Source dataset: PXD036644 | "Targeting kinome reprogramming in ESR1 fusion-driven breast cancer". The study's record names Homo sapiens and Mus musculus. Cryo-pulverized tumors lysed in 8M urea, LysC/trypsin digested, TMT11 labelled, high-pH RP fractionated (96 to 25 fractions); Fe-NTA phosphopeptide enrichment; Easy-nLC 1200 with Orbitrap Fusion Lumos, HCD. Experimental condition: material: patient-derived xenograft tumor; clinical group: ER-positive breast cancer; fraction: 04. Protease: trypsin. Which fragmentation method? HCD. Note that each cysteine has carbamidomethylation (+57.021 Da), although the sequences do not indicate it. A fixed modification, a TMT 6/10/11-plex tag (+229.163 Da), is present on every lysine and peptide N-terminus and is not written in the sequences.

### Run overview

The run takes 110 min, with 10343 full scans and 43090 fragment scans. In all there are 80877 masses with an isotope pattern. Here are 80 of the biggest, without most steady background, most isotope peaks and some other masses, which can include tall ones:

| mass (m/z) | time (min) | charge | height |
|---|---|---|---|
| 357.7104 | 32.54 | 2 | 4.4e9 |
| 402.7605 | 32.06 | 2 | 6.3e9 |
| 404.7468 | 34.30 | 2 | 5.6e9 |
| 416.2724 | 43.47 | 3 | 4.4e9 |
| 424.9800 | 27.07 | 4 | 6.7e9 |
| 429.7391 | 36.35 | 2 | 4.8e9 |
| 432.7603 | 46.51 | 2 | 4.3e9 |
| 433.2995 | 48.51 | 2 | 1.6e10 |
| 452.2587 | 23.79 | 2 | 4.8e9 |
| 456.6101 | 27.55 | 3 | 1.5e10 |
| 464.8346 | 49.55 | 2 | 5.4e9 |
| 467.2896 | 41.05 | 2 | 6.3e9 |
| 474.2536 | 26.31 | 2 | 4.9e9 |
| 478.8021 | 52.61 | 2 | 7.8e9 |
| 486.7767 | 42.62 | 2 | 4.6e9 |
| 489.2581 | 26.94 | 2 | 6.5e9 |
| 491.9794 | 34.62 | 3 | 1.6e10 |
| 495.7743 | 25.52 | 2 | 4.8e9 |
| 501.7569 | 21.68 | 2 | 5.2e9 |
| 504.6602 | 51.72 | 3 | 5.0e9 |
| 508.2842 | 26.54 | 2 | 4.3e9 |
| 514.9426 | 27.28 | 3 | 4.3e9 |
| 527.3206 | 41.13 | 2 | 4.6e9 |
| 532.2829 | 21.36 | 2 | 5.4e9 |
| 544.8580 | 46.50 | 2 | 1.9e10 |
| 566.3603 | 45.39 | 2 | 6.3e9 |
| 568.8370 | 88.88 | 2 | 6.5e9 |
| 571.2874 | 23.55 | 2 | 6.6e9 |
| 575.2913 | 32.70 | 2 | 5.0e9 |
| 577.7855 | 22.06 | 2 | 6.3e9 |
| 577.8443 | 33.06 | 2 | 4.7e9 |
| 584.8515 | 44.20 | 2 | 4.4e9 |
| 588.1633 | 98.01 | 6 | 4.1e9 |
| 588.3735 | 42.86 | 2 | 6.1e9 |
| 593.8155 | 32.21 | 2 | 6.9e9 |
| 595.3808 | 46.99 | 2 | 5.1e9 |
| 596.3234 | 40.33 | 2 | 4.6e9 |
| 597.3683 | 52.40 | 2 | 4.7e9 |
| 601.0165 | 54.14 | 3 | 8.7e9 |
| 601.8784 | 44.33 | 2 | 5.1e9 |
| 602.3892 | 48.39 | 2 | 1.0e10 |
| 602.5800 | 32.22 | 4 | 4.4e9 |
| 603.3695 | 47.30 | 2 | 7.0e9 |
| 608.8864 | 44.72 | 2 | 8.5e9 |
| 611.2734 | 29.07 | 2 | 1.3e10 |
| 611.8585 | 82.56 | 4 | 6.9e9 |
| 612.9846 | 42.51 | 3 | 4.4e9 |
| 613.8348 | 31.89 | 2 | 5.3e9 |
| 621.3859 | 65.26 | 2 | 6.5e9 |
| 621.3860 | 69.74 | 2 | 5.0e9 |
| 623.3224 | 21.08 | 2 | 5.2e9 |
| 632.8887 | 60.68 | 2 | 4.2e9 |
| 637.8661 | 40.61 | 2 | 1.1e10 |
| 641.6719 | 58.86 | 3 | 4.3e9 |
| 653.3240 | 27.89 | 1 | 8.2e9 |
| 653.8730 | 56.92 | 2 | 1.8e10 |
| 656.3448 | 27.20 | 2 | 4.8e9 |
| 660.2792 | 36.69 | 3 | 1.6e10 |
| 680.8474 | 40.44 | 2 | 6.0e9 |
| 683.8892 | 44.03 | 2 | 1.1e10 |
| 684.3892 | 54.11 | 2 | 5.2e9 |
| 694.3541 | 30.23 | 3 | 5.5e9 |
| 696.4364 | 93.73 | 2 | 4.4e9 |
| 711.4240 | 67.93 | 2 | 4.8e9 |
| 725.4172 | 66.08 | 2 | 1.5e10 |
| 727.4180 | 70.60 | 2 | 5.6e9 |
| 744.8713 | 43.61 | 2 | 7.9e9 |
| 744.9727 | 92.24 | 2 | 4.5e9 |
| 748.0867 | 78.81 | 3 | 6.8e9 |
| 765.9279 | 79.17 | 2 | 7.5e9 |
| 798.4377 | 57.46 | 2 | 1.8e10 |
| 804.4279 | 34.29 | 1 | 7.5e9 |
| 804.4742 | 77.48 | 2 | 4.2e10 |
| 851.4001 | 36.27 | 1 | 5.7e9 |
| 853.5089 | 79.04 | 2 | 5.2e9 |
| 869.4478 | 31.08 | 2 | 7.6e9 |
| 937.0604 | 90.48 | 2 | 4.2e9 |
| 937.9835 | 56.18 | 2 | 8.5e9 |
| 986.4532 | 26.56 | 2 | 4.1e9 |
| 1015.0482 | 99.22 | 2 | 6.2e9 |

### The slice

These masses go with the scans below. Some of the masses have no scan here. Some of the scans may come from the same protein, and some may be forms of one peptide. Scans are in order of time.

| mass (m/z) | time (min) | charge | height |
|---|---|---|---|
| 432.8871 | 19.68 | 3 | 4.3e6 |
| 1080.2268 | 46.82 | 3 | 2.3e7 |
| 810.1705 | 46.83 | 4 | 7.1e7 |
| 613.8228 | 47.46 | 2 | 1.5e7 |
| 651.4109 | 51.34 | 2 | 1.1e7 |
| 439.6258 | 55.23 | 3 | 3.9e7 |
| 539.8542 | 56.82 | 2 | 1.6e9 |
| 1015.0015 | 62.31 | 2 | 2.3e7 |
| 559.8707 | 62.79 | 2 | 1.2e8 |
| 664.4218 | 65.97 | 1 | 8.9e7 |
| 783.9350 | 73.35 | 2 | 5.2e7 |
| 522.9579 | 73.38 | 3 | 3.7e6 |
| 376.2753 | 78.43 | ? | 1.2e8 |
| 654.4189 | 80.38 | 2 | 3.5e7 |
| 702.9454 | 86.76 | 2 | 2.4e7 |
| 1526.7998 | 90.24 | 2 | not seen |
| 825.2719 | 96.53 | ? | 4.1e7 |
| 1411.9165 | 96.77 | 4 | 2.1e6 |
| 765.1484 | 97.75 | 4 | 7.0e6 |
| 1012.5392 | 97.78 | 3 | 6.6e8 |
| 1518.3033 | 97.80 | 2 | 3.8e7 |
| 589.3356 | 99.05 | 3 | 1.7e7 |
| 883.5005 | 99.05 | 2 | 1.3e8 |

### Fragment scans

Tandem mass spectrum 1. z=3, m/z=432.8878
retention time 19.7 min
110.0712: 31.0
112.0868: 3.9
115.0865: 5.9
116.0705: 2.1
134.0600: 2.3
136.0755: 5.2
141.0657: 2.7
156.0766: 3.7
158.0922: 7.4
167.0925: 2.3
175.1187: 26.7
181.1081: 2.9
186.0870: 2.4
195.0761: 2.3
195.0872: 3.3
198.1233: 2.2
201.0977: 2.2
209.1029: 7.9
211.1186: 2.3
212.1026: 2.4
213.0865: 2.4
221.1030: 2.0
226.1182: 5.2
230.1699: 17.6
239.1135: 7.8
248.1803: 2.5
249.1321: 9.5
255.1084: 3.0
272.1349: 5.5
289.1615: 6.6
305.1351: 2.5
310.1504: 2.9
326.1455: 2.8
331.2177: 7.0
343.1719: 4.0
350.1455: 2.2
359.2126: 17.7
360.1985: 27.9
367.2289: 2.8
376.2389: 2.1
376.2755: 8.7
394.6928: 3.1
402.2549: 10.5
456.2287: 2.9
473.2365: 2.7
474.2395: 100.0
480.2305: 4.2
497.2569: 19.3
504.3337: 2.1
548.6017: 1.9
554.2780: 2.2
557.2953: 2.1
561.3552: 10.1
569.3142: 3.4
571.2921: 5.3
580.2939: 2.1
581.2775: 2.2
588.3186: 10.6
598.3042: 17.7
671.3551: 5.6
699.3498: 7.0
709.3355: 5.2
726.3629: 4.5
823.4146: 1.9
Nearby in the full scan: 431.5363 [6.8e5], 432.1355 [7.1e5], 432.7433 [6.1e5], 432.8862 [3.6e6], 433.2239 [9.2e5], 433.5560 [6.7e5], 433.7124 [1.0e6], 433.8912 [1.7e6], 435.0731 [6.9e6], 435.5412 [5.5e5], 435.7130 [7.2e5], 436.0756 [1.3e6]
Sequences that fit:
1. EDPQTHANR (0.99)
Identified fragments:
175.1187,y1
289.1615,y2
360.1985,y3
497.2569,y4
249.1321,y4^2
598.3042,y5
726.3629,y6
823.4146,y7
359.2126,b1
474.2395,b2
571.2921,b3
699.3498,b4
158.0922,y1-17
272.1349,y2-17
343.1719,y3-17
480.2305,y4-17
580.2939,y5-18
581.2775,y5-17
709.3355,y6-17
456.2287,b2-18
331.2177,a1
671.3551,a4
181.1081,int. HA-28
186.0870,int. AN
198.1233,int. PQ-28
209.1029,int. HA
211.1186,int. TH-28
213.0865,int. DP
221.1030,int. TH-18
226.1182,int. PQ
239.1135,int. TH
310.1504,int. THA
110.0712,immonium H
112.0868,immonium R-17
230.1699,intact tag

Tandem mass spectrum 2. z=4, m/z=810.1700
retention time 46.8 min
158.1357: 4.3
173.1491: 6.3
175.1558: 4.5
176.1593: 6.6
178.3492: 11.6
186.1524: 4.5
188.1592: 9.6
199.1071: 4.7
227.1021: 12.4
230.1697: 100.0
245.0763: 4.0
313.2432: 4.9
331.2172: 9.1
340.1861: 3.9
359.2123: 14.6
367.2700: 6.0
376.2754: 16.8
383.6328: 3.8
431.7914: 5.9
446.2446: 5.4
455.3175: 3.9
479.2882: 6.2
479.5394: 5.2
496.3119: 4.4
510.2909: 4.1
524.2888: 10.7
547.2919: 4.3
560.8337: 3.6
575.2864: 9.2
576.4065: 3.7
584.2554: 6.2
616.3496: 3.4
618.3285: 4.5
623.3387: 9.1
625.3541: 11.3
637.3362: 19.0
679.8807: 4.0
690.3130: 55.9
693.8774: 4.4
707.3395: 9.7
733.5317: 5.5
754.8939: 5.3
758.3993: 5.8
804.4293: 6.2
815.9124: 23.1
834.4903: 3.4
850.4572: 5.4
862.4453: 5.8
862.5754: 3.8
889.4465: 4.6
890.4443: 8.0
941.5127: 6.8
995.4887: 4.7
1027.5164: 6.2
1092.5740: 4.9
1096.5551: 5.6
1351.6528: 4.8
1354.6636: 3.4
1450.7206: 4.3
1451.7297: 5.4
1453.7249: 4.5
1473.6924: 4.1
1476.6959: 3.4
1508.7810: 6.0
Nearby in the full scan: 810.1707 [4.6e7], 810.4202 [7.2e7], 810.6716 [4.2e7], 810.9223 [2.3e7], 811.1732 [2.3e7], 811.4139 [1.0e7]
Sequences that fit:
1. ESEDKPEIEDVGSDEEEEKK (0.99)
Identified fragments:
376.2754,y1
733.5317,y2
367.2700,y2^2
862.5754,y3
431.7914,y3^2
496.3119,y4^2
560.8337,y5^2
625.3541,y6^2
1508.7810,y9
754.8939,y9^2
804.4293,y10^2
359.2123,b1
446.2446,b2
575.2864,b3
690.3130,b4
524.2888,b5^2
637.3362,b7^2
693.8774,b8^2
758.3993,b9^2
815.9124,b10^2
616.3496,y6-18^2
547.2919,a3
199.1071,int. PE-28
227.1021,int. PE
245.0763,int. ED
340.1861,int. PEI
455.3175,int. KP
584.2554,int. PEIED
230.1697,intact tag

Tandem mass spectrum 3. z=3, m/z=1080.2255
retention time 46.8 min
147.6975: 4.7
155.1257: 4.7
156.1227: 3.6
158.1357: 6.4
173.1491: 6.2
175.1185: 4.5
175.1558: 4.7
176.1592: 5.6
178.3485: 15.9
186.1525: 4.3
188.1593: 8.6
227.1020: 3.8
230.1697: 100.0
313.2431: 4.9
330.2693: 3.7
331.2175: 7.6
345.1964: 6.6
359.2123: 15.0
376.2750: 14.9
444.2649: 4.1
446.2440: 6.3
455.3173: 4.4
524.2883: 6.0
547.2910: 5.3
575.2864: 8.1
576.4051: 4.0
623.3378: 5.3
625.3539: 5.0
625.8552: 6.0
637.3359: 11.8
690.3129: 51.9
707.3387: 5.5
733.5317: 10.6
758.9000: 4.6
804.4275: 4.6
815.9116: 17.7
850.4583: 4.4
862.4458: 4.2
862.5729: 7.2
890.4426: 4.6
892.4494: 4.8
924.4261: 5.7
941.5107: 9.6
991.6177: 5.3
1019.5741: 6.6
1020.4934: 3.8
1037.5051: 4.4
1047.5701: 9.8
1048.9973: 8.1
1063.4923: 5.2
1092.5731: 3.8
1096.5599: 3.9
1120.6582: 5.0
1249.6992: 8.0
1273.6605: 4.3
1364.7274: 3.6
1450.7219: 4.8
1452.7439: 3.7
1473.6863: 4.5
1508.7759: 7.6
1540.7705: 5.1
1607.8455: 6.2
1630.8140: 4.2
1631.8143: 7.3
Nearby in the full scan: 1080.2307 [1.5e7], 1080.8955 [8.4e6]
Sequences that fit:
1. ESEDKPEIEDVGSDEEEEKK as its M+1 isotope (0.99)
Identified fragments:
376.2750,y1
733.5317,y2
862.5729,y3
991.6177,y4
1120.6582,y5
1249.6992,y6
625.3539,y6^2
1364.7274,y7
1508.7759,y9
1607.8455,y10
804.4275,y10^2
359.2123,b1
446.2440,b2
575.2864,b3
690.3129,b4
1047.5701,b5
524.2883,b5^2
1273.6605,b7
637.3359,b7^2
1630.8140,b10
815.9116,b10^2
331.2175,a1
547.2910,a3
1019.5741,a5
227.1020,int. PE
455.3173,int. KP
230.1697,intact tag
625.8552,y6^2 isotope
1631.8143,b10 isotope

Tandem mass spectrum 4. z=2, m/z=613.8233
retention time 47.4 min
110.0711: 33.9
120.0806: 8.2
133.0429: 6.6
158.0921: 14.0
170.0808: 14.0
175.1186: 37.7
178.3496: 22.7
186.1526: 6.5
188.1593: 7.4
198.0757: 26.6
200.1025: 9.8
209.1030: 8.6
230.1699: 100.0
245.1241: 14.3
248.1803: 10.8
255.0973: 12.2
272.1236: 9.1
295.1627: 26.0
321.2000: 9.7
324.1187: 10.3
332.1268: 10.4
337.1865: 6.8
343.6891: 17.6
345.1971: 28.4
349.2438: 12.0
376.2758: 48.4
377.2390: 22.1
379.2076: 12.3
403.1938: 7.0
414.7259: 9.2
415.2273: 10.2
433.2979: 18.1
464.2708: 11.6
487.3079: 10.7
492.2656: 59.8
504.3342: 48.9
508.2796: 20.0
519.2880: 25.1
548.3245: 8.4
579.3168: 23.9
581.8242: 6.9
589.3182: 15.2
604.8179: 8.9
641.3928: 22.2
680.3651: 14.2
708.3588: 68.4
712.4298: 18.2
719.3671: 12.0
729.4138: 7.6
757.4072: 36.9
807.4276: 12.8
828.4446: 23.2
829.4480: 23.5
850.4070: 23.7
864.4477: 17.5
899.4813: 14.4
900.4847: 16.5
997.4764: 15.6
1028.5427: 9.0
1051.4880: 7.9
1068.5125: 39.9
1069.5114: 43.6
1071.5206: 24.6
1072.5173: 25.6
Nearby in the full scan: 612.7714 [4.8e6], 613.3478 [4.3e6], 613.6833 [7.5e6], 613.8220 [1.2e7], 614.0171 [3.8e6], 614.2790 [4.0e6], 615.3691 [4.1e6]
Sequences that fit:
1. FMAEVGTSR (0.99)
Identified fragments:
175.1186,y1
519.2880,y5
719.3671,y7
850.4070,y8
377.2390,b1
508.2796,b2
579.3168,b3
708.3588,b4
807.4276,b5
864.4477,b6
158.0921,y1-17
245.1241,y2-17
403.1938,y4-17
349.2438,a1
680.3651,a4
604.8179,parent-18^2
332.1268,int. MAE
120.0806,immonium F
230.1699,intact tag

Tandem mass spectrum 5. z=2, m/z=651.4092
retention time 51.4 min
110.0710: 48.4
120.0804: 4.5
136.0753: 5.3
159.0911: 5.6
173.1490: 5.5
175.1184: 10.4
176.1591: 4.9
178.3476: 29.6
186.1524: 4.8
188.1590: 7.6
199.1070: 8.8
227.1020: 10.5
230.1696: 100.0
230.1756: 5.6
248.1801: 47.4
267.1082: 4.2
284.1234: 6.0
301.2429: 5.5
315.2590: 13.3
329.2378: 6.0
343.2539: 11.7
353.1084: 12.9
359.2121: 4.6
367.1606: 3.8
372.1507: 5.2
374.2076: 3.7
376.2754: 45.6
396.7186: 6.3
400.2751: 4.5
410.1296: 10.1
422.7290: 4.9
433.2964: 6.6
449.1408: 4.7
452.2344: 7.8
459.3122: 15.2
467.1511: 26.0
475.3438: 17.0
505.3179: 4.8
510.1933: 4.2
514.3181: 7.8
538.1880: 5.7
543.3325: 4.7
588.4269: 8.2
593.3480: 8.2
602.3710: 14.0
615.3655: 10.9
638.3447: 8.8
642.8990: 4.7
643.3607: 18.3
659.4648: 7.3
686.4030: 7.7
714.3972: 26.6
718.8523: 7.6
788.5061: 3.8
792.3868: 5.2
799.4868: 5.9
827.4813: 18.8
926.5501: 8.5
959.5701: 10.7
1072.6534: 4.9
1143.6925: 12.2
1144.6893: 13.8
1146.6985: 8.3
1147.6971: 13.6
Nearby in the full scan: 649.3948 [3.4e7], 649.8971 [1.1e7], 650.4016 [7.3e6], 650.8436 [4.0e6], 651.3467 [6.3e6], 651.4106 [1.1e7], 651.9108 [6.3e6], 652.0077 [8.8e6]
Sequences that fit:
1. IGNEAIVK (0.99)
Identified fragments:
376.2754,y1
475.3438,y2
588.4269,y3
659.4648,y4
788.5061,y5
959.5701,y7
343.2539,b1
400.2751,b2
514.3181,b3
643.3607,b4
714.3972,b5
827.4813,b6
926.5501,b7
315.2590,a1
615.3655,a4
686.4030,a5
799.4868,a6
642.8990,parent-17^2
372.1507,int. GNEA
230.1696,intact tag

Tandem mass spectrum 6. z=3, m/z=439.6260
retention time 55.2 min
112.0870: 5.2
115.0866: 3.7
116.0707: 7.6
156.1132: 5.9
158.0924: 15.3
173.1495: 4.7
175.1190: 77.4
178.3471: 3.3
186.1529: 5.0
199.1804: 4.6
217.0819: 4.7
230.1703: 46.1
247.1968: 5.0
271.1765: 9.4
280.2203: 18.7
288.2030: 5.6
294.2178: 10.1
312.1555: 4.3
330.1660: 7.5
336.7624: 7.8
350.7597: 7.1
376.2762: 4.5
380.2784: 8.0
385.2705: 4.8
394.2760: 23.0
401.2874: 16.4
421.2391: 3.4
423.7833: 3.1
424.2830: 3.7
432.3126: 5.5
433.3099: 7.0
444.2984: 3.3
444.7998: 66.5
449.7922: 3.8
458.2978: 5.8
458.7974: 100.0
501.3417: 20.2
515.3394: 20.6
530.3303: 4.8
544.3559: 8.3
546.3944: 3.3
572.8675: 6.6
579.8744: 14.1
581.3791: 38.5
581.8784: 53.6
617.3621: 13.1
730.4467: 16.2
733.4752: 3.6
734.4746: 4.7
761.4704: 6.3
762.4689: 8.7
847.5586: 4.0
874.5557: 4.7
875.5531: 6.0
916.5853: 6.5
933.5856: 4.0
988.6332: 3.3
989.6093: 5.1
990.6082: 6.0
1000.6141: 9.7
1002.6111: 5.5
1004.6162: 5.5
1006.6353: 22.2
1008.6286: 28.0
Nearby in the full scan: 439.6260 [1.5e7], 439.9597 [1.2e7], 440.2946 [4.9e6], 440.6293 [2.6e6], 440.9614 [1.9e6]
Sequences that fit:
1. KLSELLR (0.85)
2. KLSELIR (0.05)
3. KISELIR (0.05)
Identified fragments under the best match:
175.1190,y1
288.2030,y2
401.2874,y3
530.3303,y4
617.3621,y5
730.4467,y6
294.2178,b1^2
350.7597,b2^2
394.2760,b3^2
916.5853,b4
458.7974,b4^2
515.3394,b5^2
158.0924,y1-17
271.1765,y2-17
385.2705,b3-18^2
449.7922,b4-18^2
312.1555,int. LSE-18
330.1660,int. LSE
112.0870,immonium R-17
230.1703,intact tag

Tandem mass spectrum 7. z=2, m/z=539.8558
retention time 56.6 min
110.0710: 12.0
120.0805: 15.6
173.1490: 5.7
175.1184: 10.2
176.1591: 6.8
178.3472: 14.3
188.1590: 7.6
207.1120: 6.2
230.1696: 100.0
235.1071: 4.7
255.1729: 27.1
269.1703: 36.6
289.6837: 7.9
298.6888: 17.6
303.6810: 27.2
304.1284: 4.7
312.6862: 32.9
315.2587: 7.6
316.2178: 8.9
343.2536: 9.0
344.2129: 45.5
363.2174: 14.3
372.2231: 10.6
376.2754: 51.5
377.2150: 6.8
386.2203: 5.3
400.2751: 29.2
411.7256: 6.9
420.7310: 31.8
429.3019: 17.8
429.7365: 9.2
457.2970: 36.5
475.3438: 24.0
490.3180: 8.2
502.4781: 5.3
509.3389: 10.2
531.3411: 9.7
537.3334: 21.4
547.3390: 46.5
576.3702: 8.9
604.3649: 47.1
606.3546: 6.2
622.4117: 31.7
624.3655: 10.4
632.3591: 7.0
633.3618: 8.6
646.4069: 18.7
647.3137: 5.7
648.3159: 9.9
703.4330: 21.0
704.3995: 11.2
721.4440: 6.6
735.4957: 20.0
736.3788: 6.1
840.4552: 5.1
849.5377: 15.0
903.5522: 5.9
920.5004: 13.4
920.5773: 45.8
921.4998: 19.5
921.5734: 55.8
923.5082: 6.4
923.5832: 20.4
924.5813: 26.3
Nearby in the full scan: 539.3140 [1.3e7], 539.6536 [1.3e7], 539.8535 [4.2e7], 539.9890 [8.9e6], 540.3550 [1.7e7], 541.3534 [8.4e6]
Sequences that fit: unassigned

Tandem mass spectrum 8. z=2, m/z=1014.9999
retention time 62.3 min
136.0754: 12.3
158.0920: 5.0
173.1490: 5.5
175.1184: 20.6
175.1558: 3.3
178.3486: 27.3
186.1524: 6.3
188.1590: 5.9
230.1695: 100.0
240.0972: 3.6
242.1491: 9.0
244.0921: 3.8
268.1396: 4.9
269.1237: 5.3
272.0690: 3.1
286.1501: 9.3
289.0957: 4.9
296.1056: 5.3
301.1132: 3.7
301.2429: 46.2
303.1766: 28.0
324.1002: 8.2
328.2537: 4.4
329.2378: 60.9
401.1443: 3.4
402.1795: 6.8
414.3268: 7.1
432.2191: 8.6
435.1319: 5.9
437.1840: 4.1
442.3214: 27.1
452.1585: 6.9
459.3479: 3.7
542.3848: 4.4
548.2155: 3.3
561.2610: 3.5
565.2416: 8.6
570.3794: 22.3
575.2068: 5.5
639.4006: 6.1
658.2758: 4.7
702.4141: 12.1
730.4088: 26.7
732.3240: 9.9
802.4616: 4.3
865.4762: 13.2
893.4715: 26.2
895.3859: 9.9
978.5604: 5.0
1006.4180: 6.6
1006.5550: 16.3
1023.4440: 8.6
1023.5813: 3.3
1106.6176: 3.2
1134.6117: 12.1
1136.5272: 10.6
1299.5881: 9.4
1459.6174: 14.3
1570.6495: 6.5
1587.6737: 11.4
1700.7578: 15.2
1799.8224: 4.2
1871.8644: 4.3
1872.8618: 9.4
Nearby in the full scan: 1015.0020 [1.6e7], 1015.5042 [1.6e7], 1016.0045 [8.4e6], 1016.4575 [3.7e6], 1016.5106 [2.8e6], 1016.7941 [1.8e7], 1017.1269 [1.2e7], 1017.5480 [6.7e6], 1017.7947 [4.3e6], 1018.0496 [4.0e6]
Sequences that fit:
1. VIQCYIQYGNEEQR (0.99)
Identified fragments:
175.1184,y1
303.1766,y2
432.2191,y3
561.2610,y4
732.3240,y6
895.3859,y7
1023.4440,y8
1136.5272,y9
1299.5881,y10
1459.6174,y11
1587.6737,y12
1700.7578,y13
329.2378,b1
442.3214,b2
570.3794,b3
730.4088,b4
893.4715,b5
1006.5550,b6
1134.6117,b7
158.0920,y1-17
286.1501,y2-17
658.2758,y5-17
1006.4180,y8-17
1570.6495,y12-17
301.2429,a1
414.3268,a2
542.3848,a3
702.4141,a4
865.4762,a5
978.5604,a6
1106.6176,a7
242.1491,int. IQ
244.0921,int. NE
289.0957,int. QC
296.1056,int. CY-28
301.1132,int. GNE
324.1002,int. CY
402.1795,int. IQC
437.1840,int. CYI
452.1585,int. QCY
565.2416,int. IQCY
136.0754,immonium Y
230.1695,intact tag

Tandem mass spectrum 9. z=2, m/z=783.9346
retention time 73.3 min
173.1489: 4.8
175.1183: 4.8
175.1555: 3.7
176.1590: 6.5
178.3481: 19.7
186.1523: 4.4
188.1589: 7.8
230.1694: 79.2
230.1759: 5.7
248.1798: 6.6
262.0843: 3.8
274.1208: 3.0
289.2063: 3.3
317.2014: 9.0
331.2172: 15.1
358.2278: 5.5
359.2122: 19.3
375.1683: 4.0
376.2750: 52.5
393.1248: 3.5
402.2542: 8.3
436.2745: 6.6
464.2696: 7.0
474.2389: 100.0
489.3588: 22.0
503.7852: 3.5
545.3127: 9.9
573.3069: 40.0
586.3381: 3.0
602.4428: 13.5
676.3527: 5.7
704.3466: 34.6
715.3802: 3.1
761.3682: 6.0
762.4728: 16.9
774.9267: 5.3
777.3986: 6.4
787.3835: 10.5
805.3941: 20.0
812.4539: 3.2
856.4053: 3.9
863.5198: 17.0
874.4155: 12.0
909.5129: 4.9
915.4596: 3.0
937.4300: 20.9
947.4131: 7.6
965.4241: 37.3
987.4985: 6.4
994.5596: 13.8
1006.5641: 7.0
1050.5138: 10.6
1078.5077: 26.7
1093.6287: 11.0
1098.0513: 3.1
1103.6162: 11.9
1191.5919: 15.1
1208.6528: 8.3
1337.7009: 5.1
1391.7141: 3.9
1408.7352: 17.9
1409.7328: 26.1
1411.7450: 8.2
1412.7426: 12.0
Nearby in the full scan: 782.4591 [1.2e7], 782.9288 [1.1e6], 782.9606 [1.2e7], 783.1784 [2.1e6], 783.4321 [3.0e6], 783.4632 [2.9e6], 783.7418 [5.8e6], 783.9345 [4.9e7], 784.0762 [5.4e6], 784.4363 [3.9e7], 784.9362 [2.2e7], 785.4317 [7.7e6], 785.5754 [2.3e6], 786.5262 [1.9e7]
Sequences that fit:
1. EDVMTCLIK (0.99)
Identified fragments:
376.2750,y1
489.3588,y2
602.4428,y3
762.4728,y4
863.5198,y5
994.5596,y6
1093.6287,y7
1208.6528,y8
359.2122,b1
474.2389,b2
573.3069,b3
704.3466,b4
805.3941,b5
965.4241,b6
1078.5077,b7
1191.5919,b8
787.3835,b5-18
947.4131,b6-18
331.2172,a1
545.3127,a3
676.3527,a4
777.3986,a5
937.4300,a6
1050.5138,a7
774.9267,parent-18^2
262.0843,int. TC
274.1208,int. CL
375.1683,int. TCL
393.1248,int. MTC
230.1694,intact tag
Probably mixed in: SFPPPGPAEGLLR (2+), giving y1 175.1183, b2 464.2696, b6 812.4539, y9 909.5129, y10 1006.5641, y11 1103.6162

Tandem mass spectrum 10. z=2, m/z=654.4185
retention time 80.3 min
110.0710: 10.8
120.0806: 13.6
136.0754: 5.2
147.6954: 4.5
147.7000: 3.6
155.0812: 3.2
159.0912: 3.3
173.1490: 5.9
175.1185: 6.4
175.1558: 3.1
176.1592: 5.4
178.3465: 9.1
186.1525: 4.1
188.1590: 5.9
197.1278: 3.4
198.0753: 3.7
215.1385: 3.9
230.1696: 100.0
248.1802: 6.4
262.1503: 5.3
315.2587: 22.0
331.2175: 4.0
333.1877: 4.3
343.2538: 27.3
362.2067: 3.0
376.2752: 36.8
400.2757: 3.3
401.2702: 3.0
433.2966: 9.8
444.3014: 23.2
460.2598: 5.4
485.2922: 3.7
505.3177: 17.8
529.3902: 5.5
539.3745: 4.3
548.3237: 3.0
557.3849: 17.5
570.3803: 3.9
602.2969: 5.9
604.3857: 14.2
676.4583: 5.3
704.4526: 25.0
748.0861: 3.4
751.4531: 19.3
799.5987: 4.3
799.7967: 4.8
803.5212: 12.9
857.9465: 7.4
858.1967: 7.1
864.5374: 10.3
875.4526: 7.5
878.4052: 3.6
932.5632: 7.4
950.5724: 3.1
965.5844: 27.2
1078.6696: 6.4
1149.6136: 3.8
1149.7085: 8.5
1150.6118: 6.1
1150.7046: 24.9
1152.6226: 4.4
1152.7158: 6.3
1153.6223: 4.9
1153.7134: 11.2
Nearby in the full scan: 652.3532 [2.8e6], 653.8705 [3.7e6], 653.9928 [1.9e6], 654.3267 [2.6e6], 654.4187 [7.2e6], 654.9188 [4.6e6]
Sequences that fit:
1. ITLFVEK (0.99)
Identified fragments:
376.2752,y1
505.3177,y2
604.3857,y3
751.4531,y4
864.5374,y5
965.5844,y6
343.2538,b1
444.3014,b2
557.3849,b3
704.4526,b4
803.5212,b5
932.5632,b6
539.3745,b3-18
315.2587,a1
529.3902,a3
676.4583,a4
197.1278,int. TL-18
215.1385,int. TL
362.2067,int. TLF
120.0806,immonium F
230.1696,intact tag

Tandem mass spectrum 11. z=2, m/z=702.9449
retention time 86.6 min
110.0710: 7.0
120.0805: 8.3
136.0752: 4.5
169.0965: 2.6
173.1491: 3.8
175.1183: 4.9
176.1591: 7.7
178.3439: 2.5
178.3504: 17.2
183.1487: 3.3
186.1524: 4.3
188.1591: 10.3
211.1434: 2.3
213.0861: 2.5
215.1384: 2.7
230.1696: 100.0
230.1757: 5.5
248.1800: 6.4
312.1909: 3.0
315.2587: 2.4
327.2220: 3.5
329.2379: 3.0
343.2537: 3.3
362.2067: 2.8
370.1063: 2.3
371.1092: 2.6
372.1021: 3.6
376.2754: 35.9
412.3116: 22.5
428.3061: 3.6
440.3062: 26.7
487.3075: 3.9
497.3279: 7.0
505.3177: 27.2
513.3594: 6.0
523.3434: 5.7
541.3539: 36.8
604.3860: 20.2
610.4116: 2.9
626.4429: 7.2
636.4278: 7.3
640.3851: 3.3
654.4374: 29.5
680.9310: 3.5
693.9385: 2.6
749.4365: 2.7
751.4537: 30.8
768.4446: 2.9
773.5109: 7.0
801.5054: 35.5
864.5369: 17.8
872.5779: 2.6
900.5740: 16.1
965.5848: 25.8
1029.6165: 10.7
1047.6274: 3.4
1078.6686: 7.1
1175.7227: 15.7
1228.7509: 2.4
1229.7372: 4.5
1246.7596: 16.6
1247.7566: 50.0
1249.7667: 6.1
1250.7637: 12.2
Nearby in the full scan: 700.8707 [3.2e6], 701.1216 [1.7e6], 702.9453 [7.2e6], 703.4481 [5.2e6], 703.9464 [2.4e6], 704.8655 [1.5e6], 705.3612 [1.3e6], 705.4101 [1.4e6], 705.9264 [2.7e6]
Compared with scan 10, the neutral mass is about 97.05 Da heavier. Recurring here: scan 10's y1, y2, y3, y4, y5 and y6. Moved by the same mass: scan 10's b1 to 440.3062 (b2 here), b2 to 541.3539 (b3 here), b3 to 654.4374 (b4 here), b4 to 801.5054 (b5 here), b5 to 900.5740 (b6 here).
Sequences that fit:
1. PITLFVEK (0.99)
Identified fragments:
376.2754,y1
505.3177,y2
604.3860,y3
751.4537,y4
864.5369,y5
965.5848,y6
1078.6686,y7
327.2220,b1
440.3062,b2
541.3539,b3
654.4374,b4
801.5054,b5
900.5740,b6
1029.6165,b7
487.3075,y2-18
523.3434,b3-18
636.4278,b4-18
412.3116,a2
513.3594,a3
626.4429,a4
773.5109,a5
872.5779,a6
693.9385,parent-18^2
215.1384,int. IT
362.2067,int. TLF
120.0805,immonium F
230.1696,intact tag

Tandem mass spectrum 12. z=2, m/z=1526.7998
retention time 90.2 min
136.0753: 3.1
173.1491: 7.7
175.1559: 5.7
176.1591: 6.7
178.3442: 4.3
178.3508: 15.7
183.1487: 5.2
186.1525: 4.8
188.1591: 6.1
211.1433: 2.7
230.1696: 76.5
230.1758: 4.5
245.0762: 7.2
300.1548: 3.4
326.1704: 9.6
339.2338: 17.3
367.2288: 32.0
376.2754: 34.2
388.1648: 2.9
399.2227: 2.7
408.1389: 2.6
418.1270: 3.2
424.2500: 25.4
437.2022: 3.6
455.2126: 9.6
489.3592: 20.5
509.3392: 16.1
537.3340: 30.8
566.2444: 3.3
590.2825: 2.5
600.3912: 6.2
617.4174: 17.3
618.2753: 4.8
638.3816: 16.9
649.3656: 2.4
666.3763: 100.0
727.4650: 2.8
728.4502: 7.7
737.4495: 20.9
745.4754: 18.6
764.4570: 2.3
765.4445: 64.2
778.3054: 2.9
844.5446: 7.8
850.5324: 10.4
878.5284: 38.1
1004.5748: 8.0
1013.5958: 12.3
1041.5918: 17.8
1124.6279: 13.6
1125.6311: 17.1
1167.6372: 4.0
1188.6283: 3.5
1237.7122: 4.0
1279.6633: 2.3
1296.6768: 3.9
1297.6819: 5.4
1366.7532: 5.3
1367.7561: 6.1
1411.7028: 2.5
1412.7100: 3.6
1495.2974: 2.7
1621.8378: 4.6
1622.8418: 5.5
Sequences that fit:
1. HGLEVIYM[Oxidation]IEPIDEYCVQQLK as its M+1 isotope (0.99)
Identified fragments:
376.2754,y1
489.3592,y2
617.4174,y3
745.4754,y4
844.5446,y5
1004.5748,y6
1167.6372,y7
1296.6768,y8
1411.7028,y9
1621.8378,y11
367.2288,b1
424.2500,b2
537.3340,b3
666.3763,b4
765.4445,b5
878.5284,b6
1041.5918,b7
1188.6283,b8
600.3912,y3-17
727.4650,y4-18
728.4502,y4-17
1279.6633,y8-17
1124.6279,b8-64
1237.7122,b9-64
1366.7532,b10-64
339.2338,a1
509.3392,a3
638.3816,a4
737.4495,a5
850.5324,a6
1013.5958,a7
183.1487,int. PI-28
211.1433,int. PI
245.0762,int. DE
300.1548,int. GLE
326.1704,int. PID
388.1648,int. CVQ
399.2227,int. GLEV
408.1389,int. DEY
455.2126,int. EPID
618.2753,int. PIDEY
778.3054,int. PIDEYC
136.0753,immonium Y
230.1696,intact tag
1125.6311,b8-64 isotope
1297.6819,y8 isotope
1367.7561,b10-64 isotope
1412.7100,y9 isotope
1622.8418,y11 isotope

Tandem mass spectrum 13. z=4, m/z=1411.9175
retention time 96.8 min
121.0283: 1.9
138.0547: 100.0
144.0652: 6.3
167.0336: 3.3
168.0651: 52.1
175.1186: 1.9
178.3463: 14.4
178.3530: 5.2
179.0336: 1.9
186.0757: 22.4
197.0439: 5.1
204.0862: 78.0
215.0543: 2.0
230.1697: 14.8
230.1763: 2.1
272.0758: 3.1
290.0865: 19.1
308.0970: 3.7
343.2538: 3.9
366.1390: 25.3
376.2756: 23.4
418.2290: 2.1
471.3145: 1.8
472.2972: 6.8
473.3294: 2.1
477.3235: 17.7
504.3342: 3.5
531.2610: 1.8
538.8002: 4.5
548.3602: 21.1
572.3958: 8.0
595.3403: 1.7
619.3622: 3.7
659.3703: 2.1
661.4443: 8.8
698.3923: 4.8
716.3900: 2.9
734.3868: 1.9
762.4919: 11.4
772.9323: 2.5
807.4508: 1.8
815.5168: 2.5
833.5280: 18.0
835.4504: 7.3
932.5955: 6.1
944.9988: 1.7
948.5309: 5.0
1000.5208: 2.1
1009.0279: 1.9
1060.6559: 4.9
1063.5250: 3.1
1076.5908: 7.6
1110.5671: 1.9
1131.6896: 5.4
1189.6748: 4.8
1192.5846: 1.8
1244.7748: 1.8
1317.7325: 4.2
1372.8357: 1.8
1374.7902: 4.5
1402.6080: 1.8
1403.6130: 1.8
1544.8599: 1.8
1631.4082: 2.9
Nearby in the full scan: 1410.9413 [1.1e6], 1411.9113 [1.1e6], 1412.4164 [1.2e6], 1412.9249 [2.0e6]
Sequences that fit: no reliable match

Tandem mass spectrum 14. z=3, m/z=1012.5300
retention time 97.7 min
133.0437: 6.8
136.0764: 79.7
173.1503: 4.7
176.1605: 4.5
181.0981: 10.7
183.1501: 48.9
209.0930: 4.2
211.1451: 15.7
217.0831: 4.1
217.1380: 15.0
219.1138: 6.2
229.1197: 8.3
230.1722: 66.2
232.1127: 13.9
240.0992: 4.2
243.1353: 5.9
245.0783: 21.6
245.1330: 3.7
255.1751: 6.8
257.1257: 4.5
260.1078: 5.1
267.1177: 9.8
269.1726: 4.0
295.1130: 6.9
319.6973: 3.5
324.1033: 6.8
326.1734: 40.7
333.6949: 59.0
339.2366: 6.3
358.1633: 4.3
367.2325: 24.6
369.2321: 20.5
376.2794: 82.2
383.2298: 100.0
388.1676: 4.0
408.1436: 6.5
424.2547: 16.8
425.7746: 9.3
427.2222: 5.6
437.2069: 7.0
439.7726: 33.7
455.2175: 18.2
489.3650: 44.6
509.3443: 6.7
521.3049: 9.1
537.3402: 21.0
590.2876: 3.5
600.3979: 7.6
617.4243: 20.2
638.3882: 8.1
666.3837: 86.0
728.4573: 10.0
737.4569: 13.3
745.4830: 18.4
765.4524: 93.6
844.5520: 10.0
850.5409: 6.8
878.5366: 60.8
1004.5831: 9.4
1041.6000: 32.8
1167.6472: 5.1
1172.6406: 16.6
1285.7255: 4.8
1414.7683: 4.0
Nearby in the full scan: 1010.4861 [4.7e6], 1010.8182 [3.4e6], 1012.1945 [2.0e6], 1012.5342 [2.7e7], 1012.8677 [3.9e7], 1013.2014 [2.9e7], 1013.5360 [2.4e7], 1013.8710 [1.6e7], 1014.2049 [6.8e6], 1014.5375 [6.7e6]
Sequences that fit:
1. HGLEVIYMIEPIDEYCVQQLK (0.90)
Identified fragments:
376.2794,y1
489.3650,y2
617.4243,y3
745.4830,y4
844.5520,y5
1004.5831,y6
1167.6472,y7
367.2325,b1
424.2547,b2
537.3402,b3
269.1726,b3^2
666.3837,b4
333.6949,b4^2
765.4524,b5
383.2298,b5^2
878.5366,b6
439.7726,b6^2
1041.6000,b7
521.3049,b7^2
1172.6406,b8
1285.7255,b9
1414.7683,b10
600.3979,y3-17
728.4573,y4-17
339.2366,a1
509.3443,a3
638.3882,a4
737.4569,a5
850.5409,a6
183.1501,int. PI-28
211.1451,int. PI
217.0831,int. DE-28
217.1380,int. MI-28
229.1197,int. EV
232.1127,int. CV-28
243.1353,int. LE
245.0783,int. DE
245.1330,int. MI
257.1257,int. QQ
260.1078,int. CV
267.1177,int. YM-28
295.1130,int. YM
324.1033,int. YC
326.1734,int. PID
358.1633,int. IDE
388.1676,int. CVQ
408.1436,int. DEY
455.2175,int. EPID
133.0437,immonium C(cam)
136.0764,immonium Y
230.1722,intact tag

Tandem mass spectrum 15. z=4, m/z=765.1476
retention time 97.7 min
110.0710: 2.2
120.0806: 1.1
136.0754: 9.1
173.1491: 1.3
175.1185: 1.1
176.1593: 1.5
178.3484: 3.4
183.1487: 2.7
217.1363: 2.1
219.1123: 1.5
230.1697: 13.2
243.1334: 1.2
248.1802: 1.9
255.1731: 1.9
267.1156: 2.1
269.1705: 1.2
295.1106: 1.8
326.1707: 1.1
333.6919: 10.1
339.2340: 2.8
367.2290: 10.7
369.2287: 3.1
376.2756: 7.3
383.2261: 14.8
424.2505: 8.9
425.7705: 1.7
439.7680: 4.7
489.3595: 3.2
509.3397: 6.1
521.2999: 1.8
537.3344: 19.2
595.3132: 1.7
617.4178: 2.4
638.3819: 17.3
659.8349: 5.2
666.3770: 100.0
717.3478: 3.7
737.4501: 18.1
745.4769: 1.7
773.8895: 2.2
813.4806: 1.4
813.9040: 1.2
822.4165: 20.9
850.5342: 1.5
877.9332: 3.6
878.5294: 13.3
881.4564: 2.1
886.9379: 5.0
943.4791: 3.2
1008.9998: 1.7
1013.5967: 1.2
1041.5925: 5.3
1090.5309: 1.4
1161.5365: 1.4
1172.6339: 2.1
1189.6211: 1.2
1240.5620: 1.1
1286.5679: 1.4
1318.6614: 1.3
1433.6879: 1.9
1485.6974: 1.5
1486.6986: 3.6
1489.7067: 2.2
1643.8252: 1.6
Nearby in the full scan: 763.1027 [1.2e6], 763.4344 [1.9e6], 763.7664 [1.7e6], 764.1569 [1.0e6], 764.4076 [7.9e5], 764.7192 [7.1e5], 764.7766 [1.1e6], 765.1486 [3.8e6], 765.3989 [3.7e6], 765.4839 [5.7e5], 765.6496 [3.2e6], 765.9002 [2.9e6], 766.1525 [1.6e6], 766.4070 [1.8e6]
Sequences that fit: unassigned

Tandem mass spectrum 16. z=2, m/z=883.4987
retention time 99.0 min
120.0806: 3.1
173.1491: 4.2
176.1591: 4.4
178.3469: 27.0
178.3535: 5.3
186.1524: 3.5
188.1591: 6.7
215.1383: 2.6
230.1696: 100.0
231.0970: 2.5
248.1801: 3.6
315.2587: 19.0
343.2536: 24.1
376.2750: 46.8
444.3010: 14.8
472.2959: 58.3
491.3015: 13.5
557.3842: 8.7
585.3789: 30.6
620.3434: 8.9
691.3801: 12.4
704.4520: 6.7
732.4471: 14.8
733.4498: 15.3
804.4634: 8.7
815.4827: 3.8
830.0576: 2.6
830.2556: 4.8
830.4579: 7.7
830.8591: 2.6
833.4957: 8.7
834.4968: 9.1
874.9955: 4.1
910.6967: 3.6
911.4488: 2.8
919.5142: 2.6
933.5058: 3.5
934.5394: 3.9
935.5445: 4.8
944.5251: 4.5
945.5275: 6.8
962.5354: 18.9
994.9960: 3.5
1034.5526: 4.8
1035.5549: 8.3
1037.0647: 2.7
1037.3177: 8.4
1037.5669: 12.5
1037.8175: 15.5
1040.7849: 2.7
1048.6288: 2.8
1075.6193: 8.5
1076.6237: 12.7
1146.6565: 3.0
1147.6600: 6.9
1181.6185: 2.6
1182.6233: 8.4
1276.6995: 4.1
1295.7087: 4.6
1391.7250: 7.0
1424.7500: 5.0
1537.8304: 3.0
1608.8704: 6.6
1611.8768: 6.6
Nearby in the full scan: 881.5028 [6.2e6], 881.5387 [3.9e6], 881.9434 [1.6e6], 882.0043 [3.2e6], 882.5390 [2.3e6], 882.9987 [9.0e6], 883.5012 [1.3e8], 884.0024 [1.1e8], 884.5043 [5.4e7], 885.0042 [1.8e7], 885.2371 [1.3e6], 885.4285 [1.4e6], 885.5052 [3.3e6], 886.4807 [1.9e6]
Sequences that fit:
1. LELFTELAEDK (0.99)
Identified fragments:
376.2750,y1
491.3015,y2
620.3434,y3
691.3801,y4
804.4634,y5
933.5058,y6
1034.5526,y7
1181.6185,y8
343.2536,b1
472.2959,b2
585.3789,b3
732.4471,b4
833.4957,b5
962.5354,b6
1075.6193,b7
1146.6565,b8
1276.6995,y9-18
815.4827,b5-18
944.5251,b6-18
315.2587,a1
444.3010,a2
557.3842,a3
704.4520,a4
934.5394,a6
231.0970,int. TE
120.0806,immonium F
230.1696,intact tag
834.4968,b5 isotope

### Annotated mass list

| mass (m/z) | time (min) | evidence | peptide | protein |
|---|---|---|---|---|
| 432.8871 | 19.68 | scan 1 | EDPQTHANR | HSP90AA1 |
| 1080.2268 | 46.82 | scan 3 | ESEDKPEIEDVGSDEEEEKK as its M+1 isotope | HSP90AA1 |
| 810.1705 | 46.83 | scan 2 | ESEDKPEIEDVGSDEEEEKK | HSP90AA1 |
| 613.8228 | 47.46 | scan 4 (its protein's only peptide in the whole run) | FMAEVGTSR | Stat6 (rests on one peptide) |
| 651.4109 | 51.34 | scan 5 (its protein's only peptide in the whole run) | IGNEAIVK | ZBTB38 (rests on one peptide) |
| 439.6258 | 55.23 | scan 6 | KLSELLR | HSP90AA1 (or a close relative) |
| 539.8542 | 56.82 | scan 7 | unlabelled | - |
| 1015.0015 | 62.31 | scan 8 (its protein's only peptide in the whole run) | VIQCYIQYGNEEQR | PUM3 (rests on one peptide) |
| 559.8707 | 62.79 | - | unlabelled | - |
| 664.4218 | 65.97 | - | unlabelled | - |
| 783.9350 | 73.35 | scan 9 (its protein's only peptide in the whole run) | EDVMTCLIK | PANK4 (rests on one peptide) |
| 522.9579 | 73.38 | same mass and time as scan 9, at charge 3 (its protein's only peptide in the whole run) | EDVMTCLIK | PANK4 (rests on one peptide) |
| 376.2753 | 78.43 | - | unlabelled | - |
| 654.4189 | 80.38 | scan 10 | ITLFVEK | HSP90AA1 (or a close relative) |
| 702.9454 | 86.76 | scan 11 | PITLFVEK | HSP90AA1 (or a close relative) |
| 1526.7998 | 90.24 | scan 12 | HGLEVIYM[Oxidation]IEPIDEYCVQQLK as its M+1 isotope | HSP90AA1 |
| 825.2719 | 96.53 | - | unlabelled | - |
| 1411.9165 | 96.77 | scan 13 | unlabelled | - |
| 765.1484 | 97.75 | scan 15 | unlabelled | - |
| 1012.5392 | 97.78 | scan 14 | HGLEVIYMIEPIDEYCVQQLK | HSP90AA1 |
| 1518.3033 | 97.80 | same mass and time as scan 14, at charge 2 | HGLEVIYMIEPIDEYCVQQLK | HSP90AA1 |
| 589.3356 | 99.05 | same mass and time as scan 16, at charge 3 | LELFTELAEDK | HSP90AA1 |
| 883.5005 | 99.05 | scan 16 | LELFTELAEDK | HSP90AA1 |

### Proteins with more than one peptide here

- Scans 1, 2, 3, 6, 10, 11, 12, 14 and 16: 7 peptides of Heat shock protein HSP 90-alpha (HSP90AA1, P07900, Homo sapiens). These scans cover residues 217-224, 251-270, 421-431, 458-464, 514-534 and 679-687 of its 732 residues. 3 of the peptides could also come from a close relative.